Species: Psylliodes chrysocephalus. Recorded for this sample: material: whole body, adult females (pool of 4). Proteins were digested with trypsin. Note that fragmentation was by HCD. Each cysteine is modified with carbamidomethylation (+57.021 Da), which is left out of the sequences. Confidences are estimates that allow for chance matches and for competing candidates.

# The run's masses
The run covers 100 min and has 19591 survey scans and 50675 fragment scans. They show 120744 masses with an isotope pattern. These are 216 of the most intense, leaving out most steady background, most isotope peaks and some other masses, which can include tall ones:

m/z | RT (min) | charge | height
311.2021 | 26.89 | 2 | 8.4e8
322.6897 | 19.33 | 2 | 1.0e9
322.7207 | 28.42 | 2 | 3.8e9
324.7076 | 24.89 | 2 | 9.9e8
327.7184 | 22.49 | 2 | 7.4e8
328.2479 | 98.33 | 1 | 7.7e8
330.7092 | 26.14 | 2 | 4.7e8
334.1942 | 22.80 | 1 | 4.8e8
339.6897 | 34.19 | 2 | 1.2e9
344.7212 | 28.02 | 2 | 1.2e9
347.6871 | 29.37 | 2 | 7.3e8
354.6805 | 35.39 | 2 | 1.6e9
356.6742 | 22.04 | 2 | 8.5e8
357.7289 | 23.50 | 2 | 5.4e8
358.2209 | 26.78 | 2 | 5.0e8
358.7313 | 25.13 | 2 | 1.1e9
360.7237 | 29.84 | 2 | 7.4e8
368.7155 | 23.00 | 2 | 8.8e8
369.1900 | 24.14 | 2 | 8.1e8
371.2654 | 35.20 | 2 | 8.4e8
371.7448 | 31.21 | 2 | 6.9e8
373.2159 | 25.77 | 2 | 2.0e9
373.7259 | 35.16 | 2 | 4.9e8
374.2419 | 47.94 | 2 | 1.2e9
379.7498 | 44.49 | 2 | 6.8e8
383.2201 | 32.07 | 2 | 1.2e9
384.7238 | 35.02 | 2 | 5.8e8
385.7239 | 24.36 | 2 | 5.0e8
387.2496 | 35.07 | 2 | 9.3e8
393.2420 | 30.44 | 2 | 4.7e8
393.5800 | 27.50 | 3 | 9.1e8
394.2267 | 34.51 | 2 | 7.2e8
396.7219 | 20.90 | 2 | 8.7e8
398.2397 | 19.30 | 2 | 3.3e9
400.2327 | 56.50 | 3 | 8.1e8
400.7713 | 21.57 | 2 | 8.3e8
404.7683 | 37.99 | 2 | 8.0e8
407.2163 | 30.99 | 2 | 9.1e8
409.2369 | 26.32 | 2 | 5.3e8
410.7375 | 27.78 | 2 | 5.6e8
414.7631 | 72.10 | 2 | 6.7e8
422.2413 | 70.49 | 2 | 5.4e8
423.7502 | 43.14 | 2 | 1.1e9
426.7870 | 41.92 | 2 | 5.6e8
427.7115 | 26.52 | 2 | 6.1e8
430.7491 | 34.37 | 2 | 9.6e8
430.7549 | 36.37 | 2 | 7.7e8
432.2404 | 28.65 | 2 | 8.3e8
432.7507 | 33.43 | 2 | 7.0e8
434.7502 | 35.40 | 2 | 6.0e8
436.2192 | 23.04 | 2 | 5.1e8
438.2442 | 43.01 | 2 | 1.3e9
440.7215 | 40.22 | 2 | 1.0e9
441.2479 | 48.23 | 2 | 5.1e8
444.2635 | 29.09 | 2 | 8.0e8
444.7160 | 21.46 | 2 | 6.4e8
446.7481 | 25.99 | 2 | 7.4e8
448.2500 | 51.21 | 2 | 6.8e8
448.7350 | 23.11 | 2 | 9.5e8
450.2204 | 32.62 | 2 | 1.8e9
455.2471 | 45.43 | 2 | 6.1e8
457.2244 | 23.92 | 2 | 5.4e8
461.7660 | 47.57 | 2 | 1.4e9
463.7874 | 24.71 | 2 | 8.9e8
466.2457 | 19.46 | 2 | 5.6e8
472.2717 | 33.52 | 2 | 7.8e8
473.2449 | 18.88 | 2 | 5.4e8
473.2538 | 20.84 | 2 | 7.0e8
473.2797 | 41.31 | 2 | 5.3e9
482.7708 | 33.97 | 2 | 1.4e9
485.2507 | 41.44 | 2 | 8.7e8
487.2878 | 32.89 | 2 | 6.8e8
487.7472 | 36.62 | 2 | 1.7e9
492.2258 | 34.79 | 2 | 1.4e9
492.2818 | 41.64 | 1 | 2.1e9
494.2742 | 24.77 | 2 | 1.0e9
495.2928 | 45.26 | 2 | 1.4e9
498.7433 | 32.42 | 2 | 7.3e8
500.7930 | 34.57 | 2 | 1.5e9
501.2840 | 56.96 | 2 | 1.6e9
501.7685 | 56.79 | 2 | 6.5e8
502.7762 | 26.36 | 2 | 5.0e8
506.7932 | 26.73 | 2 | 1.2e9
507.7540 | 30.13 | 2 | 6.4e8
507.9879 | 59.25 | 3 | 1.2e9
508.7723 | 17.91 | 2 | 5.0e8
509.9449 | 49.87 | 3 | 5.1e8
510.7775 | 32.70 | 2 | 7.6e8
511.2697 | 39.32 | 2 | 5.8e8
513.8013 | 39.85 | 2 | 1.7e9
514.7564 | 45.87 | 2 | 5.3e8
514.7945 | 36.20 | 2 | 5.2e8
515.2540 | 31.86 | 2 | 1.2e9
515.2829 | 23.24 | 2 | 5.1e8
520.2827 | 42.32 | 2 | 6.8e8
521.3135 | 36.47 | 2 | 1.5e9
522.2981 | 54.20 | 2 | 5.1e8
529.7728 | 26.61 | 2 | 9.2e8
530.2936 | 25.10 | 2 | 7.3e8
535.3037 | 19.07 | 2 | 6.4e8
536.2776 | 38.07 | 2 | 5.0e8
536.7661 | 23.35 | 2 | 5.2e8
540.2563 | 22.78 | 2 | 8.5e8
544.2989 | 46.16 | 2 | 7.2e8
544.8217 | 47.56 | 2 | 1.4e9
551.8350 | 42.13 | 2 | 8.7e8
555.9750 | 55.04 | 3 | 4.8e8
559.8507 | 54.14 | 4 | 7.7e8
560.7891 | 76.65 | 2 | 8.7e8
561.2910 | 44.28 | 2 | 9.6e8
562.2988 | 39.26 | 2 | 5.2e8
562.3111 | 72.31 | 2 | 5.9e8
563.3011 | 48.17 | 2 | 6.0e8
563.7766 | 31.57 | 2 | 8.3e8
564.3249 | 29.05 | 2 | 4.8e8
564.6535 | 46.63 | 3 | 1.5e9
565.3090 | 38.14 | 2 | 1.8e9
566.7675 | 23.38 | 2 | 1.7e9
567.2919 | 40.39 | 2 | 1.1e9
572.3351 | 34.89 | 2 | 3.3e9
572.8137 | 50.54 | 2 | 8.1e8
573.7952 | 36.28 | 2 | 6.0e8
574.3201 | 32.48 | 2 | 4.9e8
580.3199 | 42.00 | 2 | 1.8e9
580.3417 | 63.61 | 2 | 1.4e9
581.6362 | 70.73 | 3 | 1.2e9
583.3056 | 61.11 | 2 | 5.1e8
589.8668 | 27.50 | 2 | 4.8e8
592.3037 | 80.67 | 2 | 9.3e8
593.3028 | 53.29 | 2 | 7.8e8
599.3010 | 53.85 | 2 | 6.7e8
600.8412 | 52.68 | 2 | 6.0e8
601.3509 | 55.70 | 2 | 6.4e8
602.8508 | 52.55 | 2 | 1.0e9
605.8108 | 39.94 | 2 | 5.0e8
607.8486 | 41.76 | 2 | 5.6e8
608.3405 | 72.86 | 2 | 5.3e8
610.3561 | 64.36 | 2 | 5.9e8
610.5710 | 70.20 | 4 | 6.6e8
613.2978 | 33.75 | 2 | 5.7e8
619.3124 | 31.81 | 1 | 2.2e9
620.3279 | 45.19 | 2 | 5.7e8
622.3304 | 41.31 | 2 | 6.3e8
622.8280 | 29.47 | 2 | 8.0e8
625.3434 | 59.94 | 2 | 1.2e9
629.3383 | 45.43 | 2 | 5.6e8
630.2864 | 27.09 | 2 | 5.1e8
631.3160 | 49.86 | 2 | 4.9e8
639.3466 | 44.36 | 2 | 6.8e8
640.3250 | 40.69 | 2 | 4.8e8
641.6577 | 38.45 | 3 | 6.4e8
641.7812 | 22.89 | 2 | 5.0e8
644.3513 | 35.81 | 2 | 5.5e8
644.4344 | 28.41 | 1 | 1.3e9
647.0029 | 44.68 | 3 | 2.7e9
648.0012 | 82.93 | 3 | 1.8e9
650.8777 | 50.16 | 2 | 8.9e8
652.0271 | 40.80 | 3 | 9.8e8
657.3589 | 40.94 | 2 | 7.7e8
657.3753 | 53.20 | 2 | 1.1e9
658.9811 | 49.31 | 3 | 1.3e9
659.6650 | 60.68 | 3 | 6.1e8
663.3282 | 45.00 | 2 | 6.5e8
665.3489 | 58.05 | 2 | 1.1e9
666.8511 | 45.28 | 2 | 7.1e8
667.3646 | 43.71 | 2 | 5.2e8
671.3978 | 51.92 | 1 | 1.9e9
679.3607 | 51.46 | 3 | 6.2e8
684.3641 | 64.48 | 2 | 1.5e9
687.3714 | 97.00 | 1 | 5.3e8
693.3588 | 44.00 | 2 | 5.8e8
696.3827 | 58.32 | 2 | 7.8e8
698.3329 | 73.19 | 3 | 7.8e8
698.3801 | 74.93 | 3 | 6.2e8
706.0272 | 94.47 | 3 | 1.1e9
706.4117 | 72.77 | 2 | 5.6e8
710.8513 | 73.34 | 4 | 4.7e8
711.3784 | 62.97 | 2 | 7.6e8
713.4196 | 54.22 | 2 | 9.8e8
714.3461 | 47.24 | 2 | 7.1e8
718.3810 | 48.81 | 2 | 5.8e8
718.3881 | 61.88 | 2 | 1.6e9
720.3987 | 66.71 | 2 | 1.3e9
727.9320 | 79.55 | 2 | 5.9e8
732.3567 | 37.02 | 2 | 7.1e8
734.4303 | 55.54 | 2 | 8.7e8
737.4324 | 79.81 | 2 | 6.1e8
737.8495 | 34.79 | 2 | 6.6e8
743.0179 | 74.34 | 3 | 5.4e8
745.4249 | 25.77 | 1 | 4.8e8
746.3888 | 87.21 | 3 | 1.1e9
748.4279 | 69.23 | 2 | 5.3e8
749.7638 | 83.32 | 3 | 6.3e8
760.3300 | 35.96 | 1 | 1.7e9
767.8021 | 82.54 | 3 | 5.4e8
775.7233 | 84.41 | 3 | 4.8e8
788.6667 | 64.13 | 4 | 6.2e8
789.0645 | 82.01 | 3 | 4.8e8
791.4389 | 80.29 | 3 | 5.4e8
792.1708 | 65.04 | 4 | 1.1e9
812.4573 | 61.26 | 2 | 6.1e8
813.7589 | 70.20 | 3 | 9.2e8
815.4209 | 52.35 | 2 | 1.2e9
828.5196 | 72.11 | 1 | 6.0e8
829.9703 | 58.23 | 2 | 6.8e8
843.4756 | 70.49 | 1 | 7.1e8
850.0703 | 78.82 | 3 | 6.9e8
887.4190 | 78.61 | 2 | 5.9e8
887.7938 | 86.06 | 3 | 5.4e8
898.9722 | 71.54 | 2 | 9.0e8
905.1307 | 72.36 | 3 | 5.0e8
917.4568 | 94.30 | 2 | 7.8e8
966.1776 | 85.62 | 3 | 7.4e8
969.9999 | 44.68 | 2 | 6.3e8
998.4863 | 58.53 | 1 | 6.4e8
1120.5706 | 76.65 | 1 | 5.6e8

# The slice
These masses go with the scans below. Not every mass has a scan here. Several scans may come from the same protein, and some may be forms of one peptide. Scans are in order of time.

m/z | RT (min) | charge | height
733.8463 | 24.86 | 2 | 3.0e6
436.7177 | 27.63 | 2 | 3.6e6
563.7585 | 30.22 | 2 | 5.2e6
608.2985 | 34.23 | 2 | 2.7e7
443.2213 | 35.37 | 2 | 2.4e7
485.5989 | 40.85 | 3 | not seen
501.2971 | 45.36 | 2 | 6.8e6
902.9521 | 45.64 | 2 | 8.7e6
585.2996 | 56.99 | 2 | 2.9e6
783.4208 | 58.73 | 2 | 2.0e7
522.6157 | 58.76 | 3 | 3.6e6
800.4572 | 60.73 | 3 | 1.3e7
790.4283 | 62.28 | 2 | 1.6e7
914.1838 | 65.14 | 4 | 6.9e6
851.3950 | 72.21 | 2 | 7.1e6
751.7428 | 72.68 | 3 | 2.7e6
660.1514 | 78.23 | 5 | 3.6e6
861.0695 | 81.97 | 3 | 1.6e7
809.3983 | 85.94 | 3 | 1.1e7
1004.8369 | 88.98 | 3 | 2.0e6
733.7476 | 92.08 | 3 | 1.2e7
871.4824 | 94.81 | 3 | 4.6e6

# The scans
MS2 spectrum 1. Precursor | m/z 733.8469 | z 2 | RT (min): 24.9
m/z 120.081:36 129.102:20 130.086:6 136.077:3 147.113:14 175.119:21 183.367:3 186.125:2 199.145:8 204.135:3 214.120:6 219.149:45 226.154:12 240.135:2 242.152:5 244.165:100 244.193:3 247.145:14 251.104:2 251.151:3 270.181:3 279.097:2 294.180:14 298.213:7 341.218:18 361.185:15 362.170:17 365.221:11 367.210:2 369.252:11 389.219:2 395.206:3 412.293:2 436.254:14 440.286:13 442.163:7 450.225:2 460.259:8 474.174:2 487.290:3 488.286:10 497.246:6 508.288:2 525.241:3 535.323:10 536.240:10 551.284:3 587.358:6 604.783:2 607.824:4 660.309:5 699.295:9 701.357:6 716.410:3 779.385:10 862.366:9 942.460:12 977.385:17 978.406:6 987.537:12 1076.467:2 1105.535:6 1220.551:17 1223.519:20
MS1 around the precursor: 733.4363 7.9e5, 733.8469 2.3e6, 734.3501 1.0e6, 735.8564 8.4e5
Peak assignments: immonium F at 120.08; y1-H2O at 129.10; y1-NH3 at 130.09; immonium Y at 136.08; y1 at 147.11; a2 at 219.15; y2-H2O at 226.15; y2 at 244.17; b2 at 247.15; internal DY-CO at 251.10; internal DY at 279.10; b3 at 362.17; internal DYY at 442.16; y4 at 487.29; b4 at 525.24; internal YEKD at 536.24; y10²⁺ at 660.31; y6 at 779.39; y7 at 942.46; y8 at 1105.54; y9 at 1220.55; b9 at 1223.52
First choice: FVDYYYEKDPK [high]

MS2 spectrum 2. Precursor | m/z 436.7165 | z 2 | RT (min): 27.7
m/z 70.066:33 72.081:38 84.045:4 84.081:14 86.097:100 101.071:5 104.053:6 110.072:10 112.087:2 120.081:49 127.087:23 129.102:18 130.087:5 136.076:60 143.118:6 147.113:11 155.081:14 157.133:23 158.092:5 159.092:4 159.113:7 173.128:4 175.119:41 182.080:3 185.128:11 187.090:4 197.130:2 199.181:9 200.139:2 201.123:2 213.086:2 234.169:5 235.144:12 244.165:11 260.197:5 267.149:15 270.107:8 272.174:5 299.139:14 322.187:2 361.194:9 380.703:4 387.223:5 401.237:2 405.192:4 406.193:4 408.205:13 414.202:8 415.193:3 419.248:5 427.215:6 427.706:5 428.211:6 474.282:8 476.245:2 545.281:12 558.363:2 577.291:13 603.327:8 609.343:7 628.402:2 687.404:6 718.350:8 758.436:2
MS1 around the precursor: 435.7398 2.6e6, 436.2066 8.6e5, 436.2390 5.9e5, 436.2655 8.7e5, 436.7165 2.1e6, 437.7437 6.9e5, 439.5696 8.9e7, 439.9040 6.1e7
Peak assignments: immonium P at 70.07; immonium E-H2O at 84.05; immonium L/I at 86.10; immonium R-NH3 at 112.09; a2 at 127.09; b2 at 155.08; y1-NH3 at 158.09; immonium W at 159.09; y1 at 175.12; b3 at 270.11; y2 at 361.19; y6²⁺ at 408.21; prec-H2O²⁺ at 427.71; prec-H2O²⁺ iso1 at 428.21; y3 at 474.28; y4 at 603.33; y5 at 718.35
First choice: GPDEIWR [high]

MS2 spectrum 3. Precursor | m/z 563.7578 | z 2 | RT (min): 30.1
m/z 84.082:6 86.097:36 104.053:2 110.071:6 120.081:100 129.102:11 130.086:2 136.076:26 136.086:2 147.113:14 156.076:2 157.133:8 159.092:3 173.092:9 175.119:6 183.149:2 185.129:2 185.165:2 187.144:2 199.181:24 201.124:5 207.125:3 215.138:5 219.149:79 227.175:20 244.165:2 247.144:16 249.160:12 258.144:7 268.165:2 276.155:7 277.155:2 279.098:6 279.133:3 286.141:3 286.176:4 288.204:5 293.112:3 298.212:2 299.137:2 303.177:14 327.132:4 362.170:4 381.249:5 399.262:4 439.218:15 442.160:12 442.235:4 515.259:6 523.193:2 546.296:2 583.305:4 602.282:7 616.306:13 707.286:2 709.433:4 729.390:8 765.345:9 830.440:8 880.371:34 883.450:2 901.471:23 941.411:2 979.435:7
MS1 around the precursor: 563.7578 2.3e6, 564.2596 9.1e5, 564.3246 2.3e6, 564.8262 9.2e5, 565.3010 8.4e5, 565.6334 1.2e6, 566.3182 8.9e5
Compared with scan 1, the neutral mass is about 340.18 Da lighter. Recurring here: that scan's b2, b3 and y1. Moved by the same mass: scan 1's y6 to 439.22 (y3 here), y7 to 602.28 (y4 here), y8 to 765.35 (y5 here), y9 to 880.37 (y6 here).
Peak assignments: immonium K-NH3 at 84.08; immonium F at 120.08; y1-H2O at 129.10; y1-NH3 at 130.09; immonium Y at 136.08; y1 at 147.11; a2 at 219.15; b2 at 247.14; y2-H2O at 258.14; y2 at 276.16; internal DY at 279.10; internal YE at 293.11; internal YY-CO at 299.14; internal YY at 327.13; b3 at 362.17; y3 at 439.22; internal DYY at 442.16; y4 at 602.28; y5 at 765.35; y6 at 880.37; y7 at 979.44
First choice: FVDYYYEK [high]
Likely also present: ILATITPDQR (2+), giving y1 at 175.12; b2 at 227.18; b3 at 298.21; y2 at 303.18; b4 at 399.26; y4 at 515.26; y5 at 616.31; y6 at 729.39; y7 at 830.44; y8 at 901.47

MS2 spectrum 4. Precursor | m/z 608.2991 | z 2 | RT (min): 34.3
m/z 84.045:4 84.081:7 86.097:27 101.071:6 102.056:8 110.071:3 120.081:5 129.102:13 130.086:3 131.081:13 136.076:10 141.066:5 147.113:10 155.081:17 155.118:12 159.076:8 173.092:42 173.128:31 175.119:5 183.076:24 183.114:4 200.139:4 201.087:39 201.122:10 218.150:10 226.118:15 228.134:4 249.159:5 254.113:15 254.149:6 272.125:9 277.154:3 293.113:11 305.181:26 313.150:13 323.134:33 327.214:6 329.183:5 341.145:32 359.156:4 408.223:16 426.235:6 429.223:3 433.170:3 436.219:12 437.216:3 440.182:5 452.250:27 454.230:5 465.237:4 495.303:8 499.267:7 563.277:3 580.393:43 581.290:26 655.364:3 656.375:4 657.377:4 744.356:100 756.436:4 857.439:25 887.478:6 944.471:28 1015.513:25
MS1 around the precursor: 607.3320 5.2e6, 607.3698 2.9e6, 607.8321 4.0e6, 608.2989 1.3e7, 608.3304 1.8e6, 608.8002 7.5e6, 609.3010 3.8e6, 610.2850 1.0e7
Peak assignments: immonium E-H2O at 84.05; immonium K-NH3 at 84.08; immonium L/I at 86.10; a1 at 102.06; immonium F at 120.08; y1-H2O at 129.10; y1-NH3 at 130.09; internal AS-CO at 131.08; immonium Y at 136.08; internal AS-H2O at 141.07; y1 at 147.11; internal AS at 159.08; a2 at 173.09; b2-H2O at 183.08; y2-H2O at 200.14; b2 at 201.09; y2-NH3 at 201.12; y2 at 218.15; internal IY-CO at 249.16; b3-H2O at 254.11; b3 at 272.13; internal IY at 277.15; internal YE at 293.11; y3 at 305.18; b4-H2O at 341.15; b4 at 359.16; y7²⁺ at 429.22; internal YEF at 440.18; y4 at 452.25; b5-H2O at 454.23; y5-H2O at 563.28; y5 at 581.29; y6 at 744.36; y7 at 857.44; y8 at 944.47; y9 at 1015.51
First choice: EAASIYEFSAK [high]

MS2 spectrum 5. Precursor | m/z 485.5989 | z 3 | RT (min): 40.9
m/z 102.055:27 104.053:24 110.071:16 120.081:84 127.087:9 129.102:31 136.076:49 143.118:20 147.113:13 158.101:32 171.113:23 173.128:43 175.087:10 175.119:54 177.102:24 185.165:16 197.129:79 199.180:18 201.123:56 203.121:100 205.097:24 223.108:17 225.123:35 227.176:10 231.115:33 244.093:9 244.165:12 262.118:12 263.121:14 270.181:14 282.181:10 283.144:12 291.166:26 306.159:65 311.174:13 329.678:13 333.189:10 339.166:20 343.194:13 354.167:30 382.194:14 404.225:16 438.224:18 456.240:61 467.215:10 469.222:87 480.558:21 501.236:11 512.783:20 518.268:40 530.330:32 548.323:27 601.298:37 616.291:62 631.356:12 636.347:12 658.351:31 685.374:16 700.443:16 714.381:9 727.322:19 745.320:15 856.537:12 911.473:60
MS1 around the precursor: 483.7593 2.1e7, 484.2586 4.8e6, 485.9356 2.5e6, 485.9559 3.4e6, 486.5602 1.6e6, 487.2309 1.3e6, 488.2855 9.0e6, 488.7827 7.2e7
Peak assignments: immonium E at 102.06; immonium M at 104.05; immonium H at 110.07; immonium Y at 136.08; y1 at 175.12; a2 at 203.12; b2 at 231.12; y5²⁺ at 343.19; y7²⁺ at 456.24; y8²⁺ at 512.78; y4 at 548.32; y5 at 685.37; y7 at 911.47
First choice: MVSILPEHPYIR [high]

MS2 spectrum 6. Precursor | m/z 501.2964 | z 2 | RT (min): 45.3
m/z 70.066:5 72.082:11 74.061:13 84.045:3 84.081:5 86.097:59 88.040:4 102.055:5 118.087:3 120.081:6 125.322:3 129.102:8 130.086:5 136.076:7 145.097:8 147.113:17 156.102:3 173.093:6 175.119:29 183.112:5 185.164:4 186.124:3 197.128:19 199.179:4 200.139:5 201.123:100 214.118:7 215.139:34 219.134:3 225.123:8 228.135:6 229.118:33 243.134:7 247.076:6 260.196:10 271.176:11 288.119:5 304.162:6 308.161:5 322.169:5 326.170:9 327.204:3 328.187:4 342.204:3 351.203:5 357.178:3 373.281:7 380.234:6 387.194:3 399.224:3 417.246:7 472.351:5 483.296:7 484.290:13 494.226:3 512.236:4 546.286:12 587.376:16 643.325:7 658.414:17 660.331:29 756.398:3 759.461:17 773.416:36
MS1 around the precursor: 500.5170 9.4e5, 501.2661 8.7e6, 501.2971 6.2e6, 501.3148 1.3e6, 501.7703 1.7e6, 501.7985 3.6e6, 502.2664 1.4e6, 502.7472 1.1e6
Peak assignments: immonium V at 72.08; immonium T at 74.06; immonium E-H2O at 84.05; immonium K-NH3 at 84.08; immonium L/I at 86.10; immonium D at 88.04; a1 at 102.06; y1-H2O at 129.10; y1-NH3 at 130.09; y1 at 147.11; a2 at 215.14; b2-H2O at 225.12; b2 at 243.13; y2 at 260.20; internal TAD at 288.12; b3-H2O at 326.17; internal DVL at 328.19; y3 at 373.28; y7²⁺ at 380.23; internal ADVL at 399.22; y4 at 472.35; b5-H2O at 512.24; y5 at 587.38; y6 at 658.41; y7 at 759.46
First choice: ELTADVLLK [high]

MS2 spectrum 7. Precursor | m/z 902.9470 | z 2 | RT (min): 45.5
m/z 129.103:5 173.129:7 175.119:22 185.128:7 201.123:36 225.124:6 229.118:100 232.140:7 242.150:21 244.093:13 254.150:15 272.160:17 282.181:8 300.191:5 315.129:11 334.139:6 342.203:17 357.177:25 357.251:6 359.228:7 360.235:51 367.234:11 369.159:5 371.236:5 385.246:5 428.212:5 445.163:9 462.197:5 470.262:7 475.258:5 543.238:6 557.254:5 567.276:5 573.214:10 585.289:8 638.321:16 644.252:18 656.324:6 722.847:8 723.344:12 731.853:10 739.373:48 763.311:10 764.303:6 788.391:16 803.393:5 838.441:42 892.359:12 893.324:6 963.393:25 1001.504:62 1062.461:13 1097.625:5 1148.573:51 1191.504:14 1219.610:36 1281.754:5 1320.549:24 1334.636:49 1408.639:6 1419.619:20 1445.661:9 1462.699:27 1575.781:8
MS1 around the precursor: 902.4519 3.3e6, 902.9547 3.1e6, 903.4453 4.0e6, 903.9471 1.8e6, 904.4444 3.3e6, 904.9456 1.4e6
Peak assignments: none
First choice: no confident match

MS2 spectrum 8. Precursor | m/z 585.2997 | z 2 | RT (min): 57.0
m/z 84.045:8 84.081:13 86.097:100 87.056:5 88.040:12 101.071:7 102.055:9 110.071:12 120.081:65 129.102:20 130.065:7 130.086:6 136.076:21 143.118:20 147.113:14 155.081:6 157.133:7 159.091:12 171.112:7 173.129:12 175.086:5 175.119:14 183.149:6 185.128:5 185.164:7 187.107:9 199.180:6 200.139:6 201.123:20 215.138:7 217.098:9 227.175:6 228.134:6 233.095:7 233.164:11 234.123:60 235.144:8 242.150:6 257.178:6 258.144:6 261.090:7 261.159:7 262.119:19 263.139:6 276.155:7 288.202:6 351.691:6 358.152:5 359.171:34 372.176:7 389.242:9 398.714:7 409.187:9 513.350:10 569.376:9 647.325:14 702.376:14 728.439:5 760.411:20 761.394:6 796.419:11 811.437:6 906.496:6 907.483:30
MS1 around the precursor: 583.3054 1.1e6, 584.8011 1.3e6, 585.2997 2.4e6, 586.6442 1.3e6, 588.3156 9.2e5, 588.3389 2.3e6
Peak assignments: immonium E-H2O at 84.05; immonium K-NH3 at 84.08; immonium L/I at 86.10; a1 at 102.06; immonium F at 120.08; y1-H2O at 129.10; y1-NH3 at 130.09; immonium Y at 136.08; y1 at 147.11; a2 at 233.10; y2-H2O at 258.14; b2 at 261.09; y2 at 276.16; y3 at 389.24; y6²⁺ at 398.71; y6 at 796.42
First choice: EMLPFYIEK [fairly high] / NFFIEELEK with an M+1 precursor [very low]
Different peptides fit this precursor.

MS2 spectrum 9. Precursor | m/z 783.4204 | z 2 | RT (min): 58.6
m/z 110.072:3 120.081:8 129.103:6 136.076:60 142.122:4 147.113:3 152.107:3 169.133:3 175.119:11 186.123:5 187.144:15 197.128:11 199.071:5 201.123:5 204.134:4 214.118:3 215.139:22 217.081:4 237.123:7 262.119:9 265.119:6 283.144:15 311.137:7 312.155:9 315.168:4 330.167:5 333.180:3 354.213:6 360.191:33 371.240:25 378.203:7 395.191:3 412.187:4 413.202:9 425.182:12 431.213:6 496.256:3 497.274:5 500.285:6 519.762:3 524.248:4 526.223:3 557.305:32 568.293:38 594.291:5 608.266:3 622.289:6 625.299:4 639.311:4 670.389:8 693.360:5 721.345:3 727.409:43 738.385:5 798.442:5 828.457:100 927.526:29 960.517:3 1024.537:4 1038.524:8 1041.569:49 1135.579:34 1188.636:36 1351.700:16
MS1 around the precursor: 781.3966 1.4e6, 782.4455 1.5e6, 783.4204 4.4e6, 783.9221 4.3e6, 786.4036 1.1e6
Peak assignments: immonium F at 120.08; immonium Y at 136.08; y1 at 175.12; internal NV-CO at 186.12; a2 at 187.14; b2-H2O at 197.13; internal VT at 201.12; internal NV at 214.12; b2 at 215.14; internal TY-CO at 237.12; internal FN at 262.12; internal TY at 265.12; internal YF-CO at 283.14; internal YF at 311.14; internal NVT at 315.17; y3-NH3 at 354.21; b3-H2O at 360.19; y3 at 371.24; b3 at 378.20; internal TYF at 412.19; internal YFN at 425.18; y4 at 500.29; internal YFNV at 524.25; y5 at 557.31; b5-NH3 at 622.29; b5 at 639.31; y6 at 670.39; y7 at 727.41; b6 at 738.39; y8 at 828.46; y9 at 927.53; y10-NH3 at 1024.54; y10 at 1041.57; y11 at 1188.64; y12 at 1351.70
First choice: LTYFNVTGLGEPVR [high]

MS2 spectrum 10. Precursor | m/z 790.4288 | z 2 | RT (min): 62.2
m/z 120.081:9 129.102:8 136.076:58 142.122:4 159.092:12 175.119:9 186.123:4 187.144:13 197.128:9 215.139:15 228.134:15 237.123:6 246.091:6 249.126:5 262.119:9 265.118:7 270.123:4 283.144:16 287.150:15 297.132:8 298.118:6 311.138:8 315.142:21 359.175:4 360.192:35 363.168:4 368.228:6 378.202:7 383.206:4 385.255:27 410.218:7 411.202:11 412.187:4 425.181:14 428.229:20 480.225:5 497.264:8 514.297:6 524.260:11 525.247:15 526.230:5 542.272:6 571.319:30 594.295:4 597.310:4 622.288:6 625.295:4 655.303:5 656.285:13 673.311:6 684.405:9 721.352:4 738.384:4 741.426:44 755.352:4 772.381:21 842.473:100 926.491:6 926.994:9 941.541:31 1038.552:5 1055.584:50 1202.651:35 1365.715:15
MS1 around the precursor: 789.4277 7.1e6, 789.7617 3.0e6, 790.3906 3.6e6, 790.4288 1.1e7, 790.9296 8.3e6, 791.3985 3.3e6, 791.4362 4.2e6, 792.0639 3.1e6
Peak assignments: immonium F at 120.08; immonium Y at 136.08; a2 at 187.14; b2-H2O at 197.13; b2 at 215.14; internal GLG at 228.13; internal TY-CO at 237.12; internal FN at 262.12; internal TY at 265.12; internal YF-CO at 283.14; internal YF at 311.14; b3-H2O at 360.19; y3-NH3 at 368.23; b3 at 378.20; y3 at 385.26; internal TYF at 412.19; internal YFN at 425.18; y4 at 514.30; internal TYFN at 526.23; y5 at 571.32; b5-NH3 at 622.29; y6 at 684.41; b6-NH3 at 721.35; b6 at 738.38; y7 at 741.43; y8 at 842.47; y9 at 941.54; y10-NH3 at 1038.55; y10 at 1055.58; y11 at 1202.65; y12 at 1365.72
First choice: LTYFNVTGLGEPVR(me) [very low] / LTYFNVTGLGE(me)PVR [very low]
The peaks do not settle the modification site.

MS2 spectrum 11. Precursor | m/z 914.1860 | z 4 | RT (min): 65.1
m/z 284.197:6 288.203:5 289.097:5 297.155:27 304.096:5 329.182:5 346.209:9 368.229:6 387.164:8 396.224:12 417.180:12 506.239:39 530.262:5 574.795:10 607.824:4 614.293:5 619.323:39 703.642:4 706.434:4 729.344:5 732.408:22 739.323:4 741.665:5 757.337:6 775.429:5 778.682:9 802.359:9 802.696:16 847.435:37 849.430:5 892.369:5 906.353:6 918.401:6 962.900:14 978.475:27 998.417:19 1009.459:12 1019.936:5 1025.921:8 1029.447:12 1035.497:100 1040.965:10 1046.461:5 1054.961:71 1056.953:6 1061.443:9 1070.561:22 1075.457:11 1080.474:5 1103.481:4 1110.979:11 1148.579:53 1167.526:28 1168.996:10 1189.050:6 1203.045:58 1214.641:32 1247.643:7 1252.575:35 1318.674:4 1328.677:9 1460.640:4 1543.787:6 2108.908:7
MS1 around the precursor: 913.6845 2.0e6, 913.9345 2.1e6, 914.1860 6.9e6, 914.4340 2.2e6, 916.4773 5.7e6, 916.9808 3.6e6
Peak assignments: b3 at 284.20; internal CQ at 289.10; internal PQA at 297.16; internal GMD at 304.10; y3-NH3 at 329.18; y3 at 346.21; internal PQAV at 396.22; internal IGMD at 417.18; y4 at 506.24; y10²⁺ at 574.80; y5 at 619.32; b18³⁺ at 703.64; y6 at 732.41; b20³⁺ at 778.68; b21³⁺ at 802.36; b21³⁺ iso1 at 802.70; y7 at 847.44; b16²⁺ at 918.40; y8 at 978.48; b17²⁺ at 998.42; b9 at 1029.45; y9 at 1035.50; b18-NH3²⁺ at 1046.46; b18²⁺ at 1054.96; b19²⁺ at 1103.48; y10 at 1148.58; b20²⁺ at 1167.53; b21²⁺ at 1203.05; y11 at 1247.64; b22²⁺ at 1252.58; y12 at 1318.67; b26²⁺ at 1460.64; y14 at 1543.79; b18 at 2108.91
First choice: AIVDCGFEHPSEVQHECIPQAVIGMDILCQAK with an M+2 precursor [high]

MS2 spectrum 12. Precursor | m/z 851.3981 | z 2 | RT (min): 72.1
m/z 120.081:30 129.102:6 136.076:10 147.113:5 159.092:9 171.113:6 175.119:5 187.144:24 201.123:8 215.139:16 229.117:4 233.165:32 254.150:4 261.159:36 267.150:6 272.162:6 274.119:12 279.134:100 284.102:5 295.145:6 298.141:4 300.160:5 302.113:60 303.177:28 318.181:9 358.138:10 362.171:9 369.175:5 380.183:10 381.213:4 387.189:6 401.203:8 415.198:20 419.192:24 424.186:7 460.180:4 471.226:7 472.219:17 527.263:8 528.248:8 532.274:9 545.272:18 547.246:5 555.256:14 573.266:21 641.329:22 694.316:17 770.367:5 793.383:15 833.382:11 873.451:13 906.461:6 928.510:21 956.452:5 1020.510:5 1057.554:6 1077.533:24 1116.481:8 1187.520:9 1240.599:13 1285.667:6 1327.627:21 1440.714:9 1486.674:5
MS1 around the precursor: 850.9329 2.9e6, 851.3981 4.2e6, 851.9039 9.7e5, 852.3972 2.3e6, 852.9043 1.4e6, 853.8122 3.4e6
Peak assignments: immonium F at 120.08; y1-H2O at 129.10; immonium Y at 136.08; y1 at 147.11; immonium W at 159.09; a2 at 187.14; b2 at 215.14; y3 at 381.21; b4 at 401.20; y5 at 641.33; y6 at 770.37; y7 at 956.45; y8 at 1116.48; y9 at 1187.52; y12 at 1486.67
First choice: TLADLACWEPYSFK with an M+1 precursor [fairly high]

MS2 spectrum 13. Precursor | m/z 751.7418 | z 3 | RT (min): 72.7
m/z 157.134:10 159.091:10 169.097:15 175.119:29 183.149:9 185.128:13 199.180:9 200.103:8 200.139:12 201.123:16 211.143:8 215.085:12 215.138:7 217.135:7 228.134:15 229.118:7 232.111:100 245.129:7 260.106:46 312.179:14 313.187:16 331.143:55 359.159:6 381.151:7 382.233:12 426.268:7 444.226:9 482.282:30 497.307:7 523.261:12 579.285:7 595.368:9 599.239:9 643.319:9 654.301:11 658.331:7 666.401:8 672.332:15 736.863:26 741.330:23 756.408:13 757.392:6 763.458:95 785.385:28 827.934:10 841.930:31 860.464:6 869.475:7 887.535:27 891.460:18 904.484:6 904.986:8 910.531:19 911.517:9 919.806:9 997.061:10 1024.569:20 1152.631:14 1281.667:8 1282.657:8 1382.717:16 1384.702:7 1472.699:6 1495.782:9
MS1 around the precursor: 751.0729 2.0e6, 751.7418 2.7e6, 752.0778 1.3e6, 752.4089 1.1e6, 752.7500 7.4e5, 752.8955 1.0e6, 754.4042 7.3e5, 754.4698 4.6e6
Peak assignments: internal AL-CO at 157.13; internal PA at 169.10; y1 at 175.12; internal AL at 185.13; internal AQ at 200.10; internal LT at 215.14; internal FP-CO at 217.14; a2 at 232.11; internal FP at 245.13; b2 at 260.11; y2 at 312.18; internal LAQ at 313.19; b3 at 331.14; internal TEQ at 359.16; y7²⁺ at 382.23; b4 at 444.23; y4 at 482.28; y5 at 595.37; b6 at 643.32; y6 at 666.40; b7 at 756.41; y7 at 763.46; y15-NH3²⁺ at 860.46; y16²⁺ at 904.48; y16²⁺ iso1 at 904.99; y8 at 910.53; y9 at 1024.57; y10 at 1152.63; y11 at 1281.67; y12 at 1382.72; y13 at 1495.78
First choice: CVALAQLLTEQNFPAIGIHR with an M+2 precursor [high]

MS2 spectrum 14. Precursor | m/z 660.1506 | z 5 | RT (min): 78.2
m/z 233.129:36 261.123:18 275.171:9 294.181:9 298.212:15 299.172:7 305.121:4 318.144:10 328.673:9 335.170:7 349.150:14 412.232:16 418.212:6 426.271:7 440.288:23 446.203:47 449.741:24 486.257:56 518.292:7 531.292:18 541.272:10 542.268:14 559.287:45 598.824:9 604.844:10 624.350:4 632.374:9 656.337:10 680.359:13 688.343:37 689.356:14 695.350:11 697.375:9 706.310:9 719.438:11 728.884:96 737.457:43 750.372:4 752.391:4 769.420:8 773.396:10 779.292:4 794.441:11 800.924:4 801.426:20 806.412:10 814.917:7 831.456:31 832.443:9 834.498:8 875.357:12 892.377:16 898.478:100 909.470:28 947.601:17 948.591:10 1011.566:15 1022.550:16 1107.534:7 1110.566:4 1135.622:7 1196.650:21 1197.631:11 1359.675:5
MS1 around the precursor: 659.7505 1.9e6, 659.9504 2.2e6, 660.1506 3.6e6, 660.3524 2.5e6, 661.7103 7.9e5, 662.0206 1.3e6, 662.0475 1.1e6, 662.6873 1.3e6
Peak assignments: internal PY-CO at 233.13; internal PY at 261.12; y3 at 275.17; internal GQL at 299.17; internal PYG at 318.14; internal YGQ at 349.15; y4 at 412.23; internal PSIK at 426.27; internal IKPT at 440.29; internal PYGQ at 446.20; y8²⁺ at 449.74; y13³⁺ at 486.26; y5 at 541.27; internal PYGQL at 559.29; y11²⁺ at 598.82; prec-NH3⁵⁺ at 656.34; y12²⁺ at 680.36; y6 at 688.34; internal PIFEHA at 695.35; b6 at 706.31; y13²⁺ at 728.88; y21³⁺ at 769.42; y7 at 801.43; b14-NH3²⁺ at 806.41; b14²⁺ at 814.92; b7-NH3 at 875.36; b7 at 892.38; y8 at 898.48; y9 at 1011.57; y11 at 1196.65
First choice: ITFDDNWPSIKPTLPIPYGQLPIFEHAGK with an M+2 precursor [high]

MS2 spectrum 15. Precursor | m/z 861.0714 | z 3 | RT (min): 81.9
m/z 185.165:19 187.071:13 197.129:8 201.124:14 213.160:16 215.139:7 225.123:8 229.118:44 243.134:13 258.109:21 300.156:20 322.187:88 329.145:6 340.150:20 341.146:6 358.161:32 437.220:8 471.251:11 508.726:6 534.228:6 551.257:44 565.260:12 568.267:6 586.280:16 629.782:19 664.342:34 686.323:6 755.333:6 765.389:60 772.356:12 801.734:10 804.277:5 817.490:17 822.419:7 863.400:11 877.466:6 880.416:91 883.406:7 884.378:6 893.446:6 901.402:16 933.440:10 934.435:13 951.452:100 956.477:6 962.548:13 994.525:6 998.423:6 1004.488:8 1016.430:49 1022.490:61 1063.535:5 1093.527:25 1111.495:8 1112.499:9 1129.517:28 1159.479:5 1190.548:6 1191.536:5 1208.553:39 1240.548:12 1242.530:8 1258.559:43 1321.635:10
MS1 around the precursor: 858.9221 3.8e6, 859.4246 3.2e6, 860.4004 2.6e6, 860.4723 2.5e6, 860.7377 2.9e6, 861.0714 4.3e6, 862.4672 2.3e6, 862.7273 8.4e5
Peak assignments: a2 at 185.17; internal DA at 187.07; internal TI-H2O at 197.13; internal DL-CO at 201.12; b2 at 213.16; internal TI at 215.14; internal LE-H2O at 225.12; internal DL at 229.12; internal LE at 243.13; internal DAA at 258.11; internal IDA at 300.16; y2 at 322.19; internal DAAA at 329.15; internal EDL-H2O at 340.15; internal EDL at 358.16; b5 at 471.25; y4-NH3 at 534.23; y4 at 551.26; b6-H2O at 568.27; b6 at 586.28; y5 at 664.34; b7-NH3 at 755.33; y6 at 765.39; b7 at 772.36; y7 at 880.42; b8-NH3 at 884.38; b8 at 901.40; y8-H2O at 933.44; y8-NH3 at 934.44; y8 at 951.45; b9-H2O at 998.42; y9-H2O at 1004.49; b9 at 1016.43; y9 at 1022.49; y10 at 1093.53; b10-H2O at 1111.50; b10-NH3 at 1112.50; b10 at 1129.52; y11-H2O at 1190.55; y11-NH3 at 1191.54; y11 at 1208.55; b11-H2O at 1240.55; b11 at 1258.56; y12 at 1321.64
First choice: LVGSNDWEDLEIDAAADTINDFR with an M+2 precursor [high]

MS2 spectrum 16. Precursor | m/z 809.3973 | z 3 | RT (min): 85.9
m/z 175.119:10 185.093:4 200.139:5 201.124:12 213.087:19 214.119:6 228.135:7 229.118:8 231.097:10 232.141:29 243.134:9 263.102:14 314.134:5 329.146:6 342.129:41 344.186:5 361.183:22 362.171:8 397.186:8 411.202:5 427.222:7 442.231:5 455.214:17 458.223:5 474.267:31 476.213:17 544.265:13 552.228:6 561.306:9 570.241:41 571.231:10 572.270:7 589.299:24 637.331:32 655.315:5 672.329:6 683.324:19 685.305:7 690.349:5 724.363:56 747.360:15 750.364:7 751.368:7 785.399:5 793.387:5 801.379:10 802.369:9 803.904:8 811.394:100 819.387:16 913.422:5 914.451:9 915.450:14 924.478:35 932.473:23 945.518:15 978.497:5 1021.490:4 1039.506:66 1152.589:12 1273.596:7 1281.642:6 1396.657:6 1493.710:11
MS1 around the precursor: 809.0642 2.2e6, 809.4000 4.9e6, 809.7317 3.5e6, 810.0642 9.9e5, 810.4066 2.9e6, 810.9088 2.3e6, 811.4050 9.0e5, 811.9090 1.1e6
Peak assignments: y1 at 175.12; internal PD-CO at 185.09; internal NI-CO at 200.14; internal LS at 201.12; internal PD at 213.09; internal VN at 214.12; internal NI at 228.14; internal ID at 229.12; internal TE at 231.10; y2 at 232.14; internal EL at 243.13; b2 at 263.10; internal DVN at 329.15; internal PDE at 342.13; y3 at 361.18; b3 at 362.17; internal DVNI at 442.23; internal ELPD at 455.21; internal NITE at 458.22; y4 at 474.27; b4 at 476.21; a5 at 561.31; internal PDEID at 570.24; b5-NH3 at 572.27; b5 at 589.30; y5 at 637.33; b6-H2O at 672.33; internal PDEIDL at 683.32; b6 at 690.35; y6 at 724.36; y13²⁺ at 747.36; y7-H2O at 793.39; b7-H2O at 801.38; b7-NH3 at 802.37; y14²⁺ at 803.90; y7 at 811.39; b7 at 819.39; b8-NH3 at 915.45; y8 at 924.48; b8 at 932.47; y9-H2O at 1021.49; y9 at 1039.51; y10 at 1152.59; b11 at 1273.60; y11 at 1281.64; y12 at 1396.66; y13 at 1493.71
First choice: FDVNITELPDEIDLSSYIEGR with an M+1 precursor [high]

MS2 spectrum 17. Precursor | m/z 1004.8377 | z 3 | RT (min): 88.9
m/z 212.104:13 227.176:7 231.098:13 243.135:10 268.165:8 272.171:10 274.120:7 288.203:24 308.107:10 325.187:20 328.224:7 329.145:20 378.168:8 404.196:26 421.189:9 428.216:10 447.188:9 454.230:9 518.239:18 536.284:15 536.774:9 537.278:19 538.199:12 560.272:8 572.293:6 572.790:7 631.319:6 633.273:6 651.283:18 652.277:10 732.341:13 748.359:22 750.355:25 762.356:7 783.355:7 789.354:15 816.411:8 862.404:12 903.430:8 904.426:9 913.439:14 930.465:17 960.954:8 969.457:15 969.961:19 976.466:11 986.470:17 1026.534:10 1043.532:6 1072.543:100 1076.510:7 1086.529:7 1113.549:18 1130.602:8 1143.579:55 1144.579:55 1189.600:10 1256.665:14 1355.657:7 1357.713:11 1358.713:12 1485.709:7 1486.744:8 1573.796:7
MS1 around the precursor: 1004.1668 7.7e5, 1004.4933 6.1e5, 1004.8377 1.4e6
Peak assignments: b2 at 231.10; internal PVA at 268.17; y2 at 272.17; internal PLN at 325.19; b3 at 378.17; internal FCI at 421.19; y4 at 536.28; y9²⁺ at 536.77; y9²⁺ iso1 at 537.28; b4 at 538.20; y10²⁺ at 572.29; y10²⁺ iso1 at 572.79; b5-H2O at 633.27; b5 at 651.28; b6-H2O at 732.34; y6 at 748.36; b6 at 750.36; y7 at 862.40; y9 at 1072.54; b10-H2O at 1086.53; y10 at 1143.58; y10 iso1 at 1144.58; y11 at 1256.67; y12 at 1357.71; y12 iso1 at 1358.71
First choice: TEFCIVPVASWFSGATIAPLNPDYTPR with an M+3 precursor [high]

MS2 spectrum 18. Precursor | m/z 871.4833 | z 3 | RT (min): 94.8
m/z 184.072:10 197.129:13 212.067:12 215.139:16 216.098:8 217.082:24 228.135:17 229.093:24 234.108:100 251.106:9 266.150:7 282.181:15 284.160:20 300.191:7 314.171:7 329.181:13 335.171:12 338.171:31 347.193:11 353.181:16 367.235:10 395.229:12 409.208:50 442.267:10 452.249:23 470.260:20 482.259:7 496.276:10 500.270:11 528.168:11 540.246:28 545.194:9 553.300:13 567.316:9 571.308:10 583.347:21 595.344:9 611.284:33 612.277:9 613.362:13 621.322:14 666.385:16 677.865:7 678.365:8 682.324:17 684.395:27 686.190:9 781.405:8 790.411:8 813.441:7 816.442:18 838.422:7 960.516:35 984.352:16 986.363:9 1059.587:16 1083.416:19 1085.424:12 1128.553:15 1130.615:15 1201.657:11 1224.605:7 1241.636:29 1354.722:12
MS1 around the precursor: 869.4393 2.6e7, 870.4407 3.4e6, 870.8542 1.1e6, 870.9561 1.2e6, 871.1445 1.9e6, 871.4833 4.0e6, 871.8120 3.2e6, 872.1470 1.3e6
Peak assignments: y2-H2O at 216.10; y2-NH3 at 217.08; y2 at 234.11; internal PVS-H2O at 266.15; b3-H2O at 282.18; internal PVS at 284.16; b3 at 300.19; internal IAE at 314.17; y3-H2O at 329.18; y3 at 347.19; internal INLT at 442.27; internal PVSSV at 470.26; b5-H2O at 482.26; b5 at 500.27; internal PVSSVI at 583.35; b6-H2O at 595.34; b6 at 613.36; b7-H2O at 666.39; b7 at 684.40; b8 at 813.44; y8 at 816.44; b11 at 1128.55; b12-NH3 at 1224.61; b12 at 1241.64; b13 at 1354.72
First choice: VSIAELAENSNILINLTPVSSVITN with an M+1 precursor [fairly high]

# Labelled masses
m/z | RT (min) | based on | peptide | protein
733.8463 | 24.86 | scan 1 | FVDYYYEKDPK | glutathione transferase (A0A9P0G7A7)
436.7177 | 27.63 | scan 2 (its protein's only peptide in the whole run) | GPDEIWR | Large ribosomal subunit protein bL20m (A0A9P0CRE7) (rests on one peptide)
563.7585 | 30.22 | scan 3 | FVDYYYEK | glutathione transferase (A0A9P0G7A7)
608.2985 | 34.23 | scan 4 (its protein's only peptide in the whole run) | EAASIYEFSAK | Glutathione peroxidase (A0A9P0CJH2) (rests on one peptide)
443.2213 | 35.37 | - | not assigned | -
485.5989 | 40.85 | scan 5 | MVSILPEHPYIR | Firefly luciferase (A0A9P0G7H3)
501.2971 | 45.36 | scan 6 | ELTADVLLK | Firefly luciferase (A0A9P0G7H3)
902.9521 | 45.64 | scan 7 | not assigned | -
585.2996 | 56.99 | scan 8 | EMLPFYIEK | glutathione transferase (A0A9P0G7A7)
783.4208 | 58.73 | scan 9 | LTYFNVTGLGEPVR | glutathione transferase (A0A9P0G7A7)
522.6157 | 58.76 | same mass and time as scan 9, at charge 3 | LTYFNVTGLGEPVR | glutathione transferase (A0A9P0G7A7)
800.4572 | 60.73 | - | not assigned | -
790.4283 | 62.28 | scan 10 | LTYFNVTGLGEPVR(me) (only a guess) | glutathione transferase (A0A9P0G7A7), if the peptide is right
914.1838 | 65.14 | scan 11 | AIVDCGFEHPSEVQHECIPQAVIGMDILCQAK with an M+2 precursor | RNA helicase (A0A9P0D8Z1)
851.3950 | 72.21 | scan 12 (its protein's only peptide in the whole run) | TLADLACWEPYSFK with an M+1 precursor | Large ribosomal subunit protein bL20m (A0A9P0CRE7) (rests on one peptide)
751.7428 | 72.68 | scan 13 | CVALAQLLTEQNFPAIGIHR with an M+2 precursor | RNA helicase (A0A9P0D8Z1)
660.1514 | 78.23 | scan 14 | ITFDDNWPSIKPTLPIPYGQLPIFEHAGK with an M+2 precursor | glutathione transferase (A0A9P0G7A7)
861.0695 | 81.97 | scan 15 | LVGSNDWEDLEIDAAADTINDFR with an M+2 precursor | glutathione transferase (A0A9P0G7A7)
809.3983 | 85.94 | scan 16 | FDVNITELPDEIDLSSYIEGR with an M+1 precursor | RNA helicase (A0A9P0D8Z1)
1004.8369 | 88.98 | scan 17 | TEFCIVPVASWFSGATIAPLNPDYTPR with an M+3 precursor | Firefly luciferase (A0A9P0G7H3)
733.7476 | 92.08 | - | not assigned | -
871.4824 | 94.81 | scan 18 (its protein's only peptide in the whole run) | VSIAELAENSNILINLTPVSSVITN with an M+1 precursor | DDRGK domain-containing protein 1 (A0A9P0DDG9) (rests on one peptide)

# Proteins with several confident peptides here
- Scans 1, 3, 8, 9, 14 and 15: 6 peptides of glutathione transferase (PSYICH_LOCUS2008, A0A9P0G7A7). These scans cover residues 7-20, 35-63, 81-103, 106-116 and 128-136 of its 207 residues. Scan 10 may belong here too.
- Scans 2 and 12: 2 peptides of Large ribosomal subunit protein bL20m (PSYICH_LOCUS6017, A0A9P0CRE7). These scans cover residues 14-20 and 101-114 of its 151 residues.
- Scans 5, 6 and 17: 3 peptides of Firefly luciferase (PSYICH_LOCUS1123, A0A9P0G7H3). These scans cover residues 47-55, 83-109 and 133-144 of its 544 residues.
- Scans 11, 13 and 16: 3 peptides of RNA helicase (PSYICH_LOCUS13368, A0A9P0D8Z1). These scans cover residues 57-88, 298-317 and 405-425 of its 425 residues.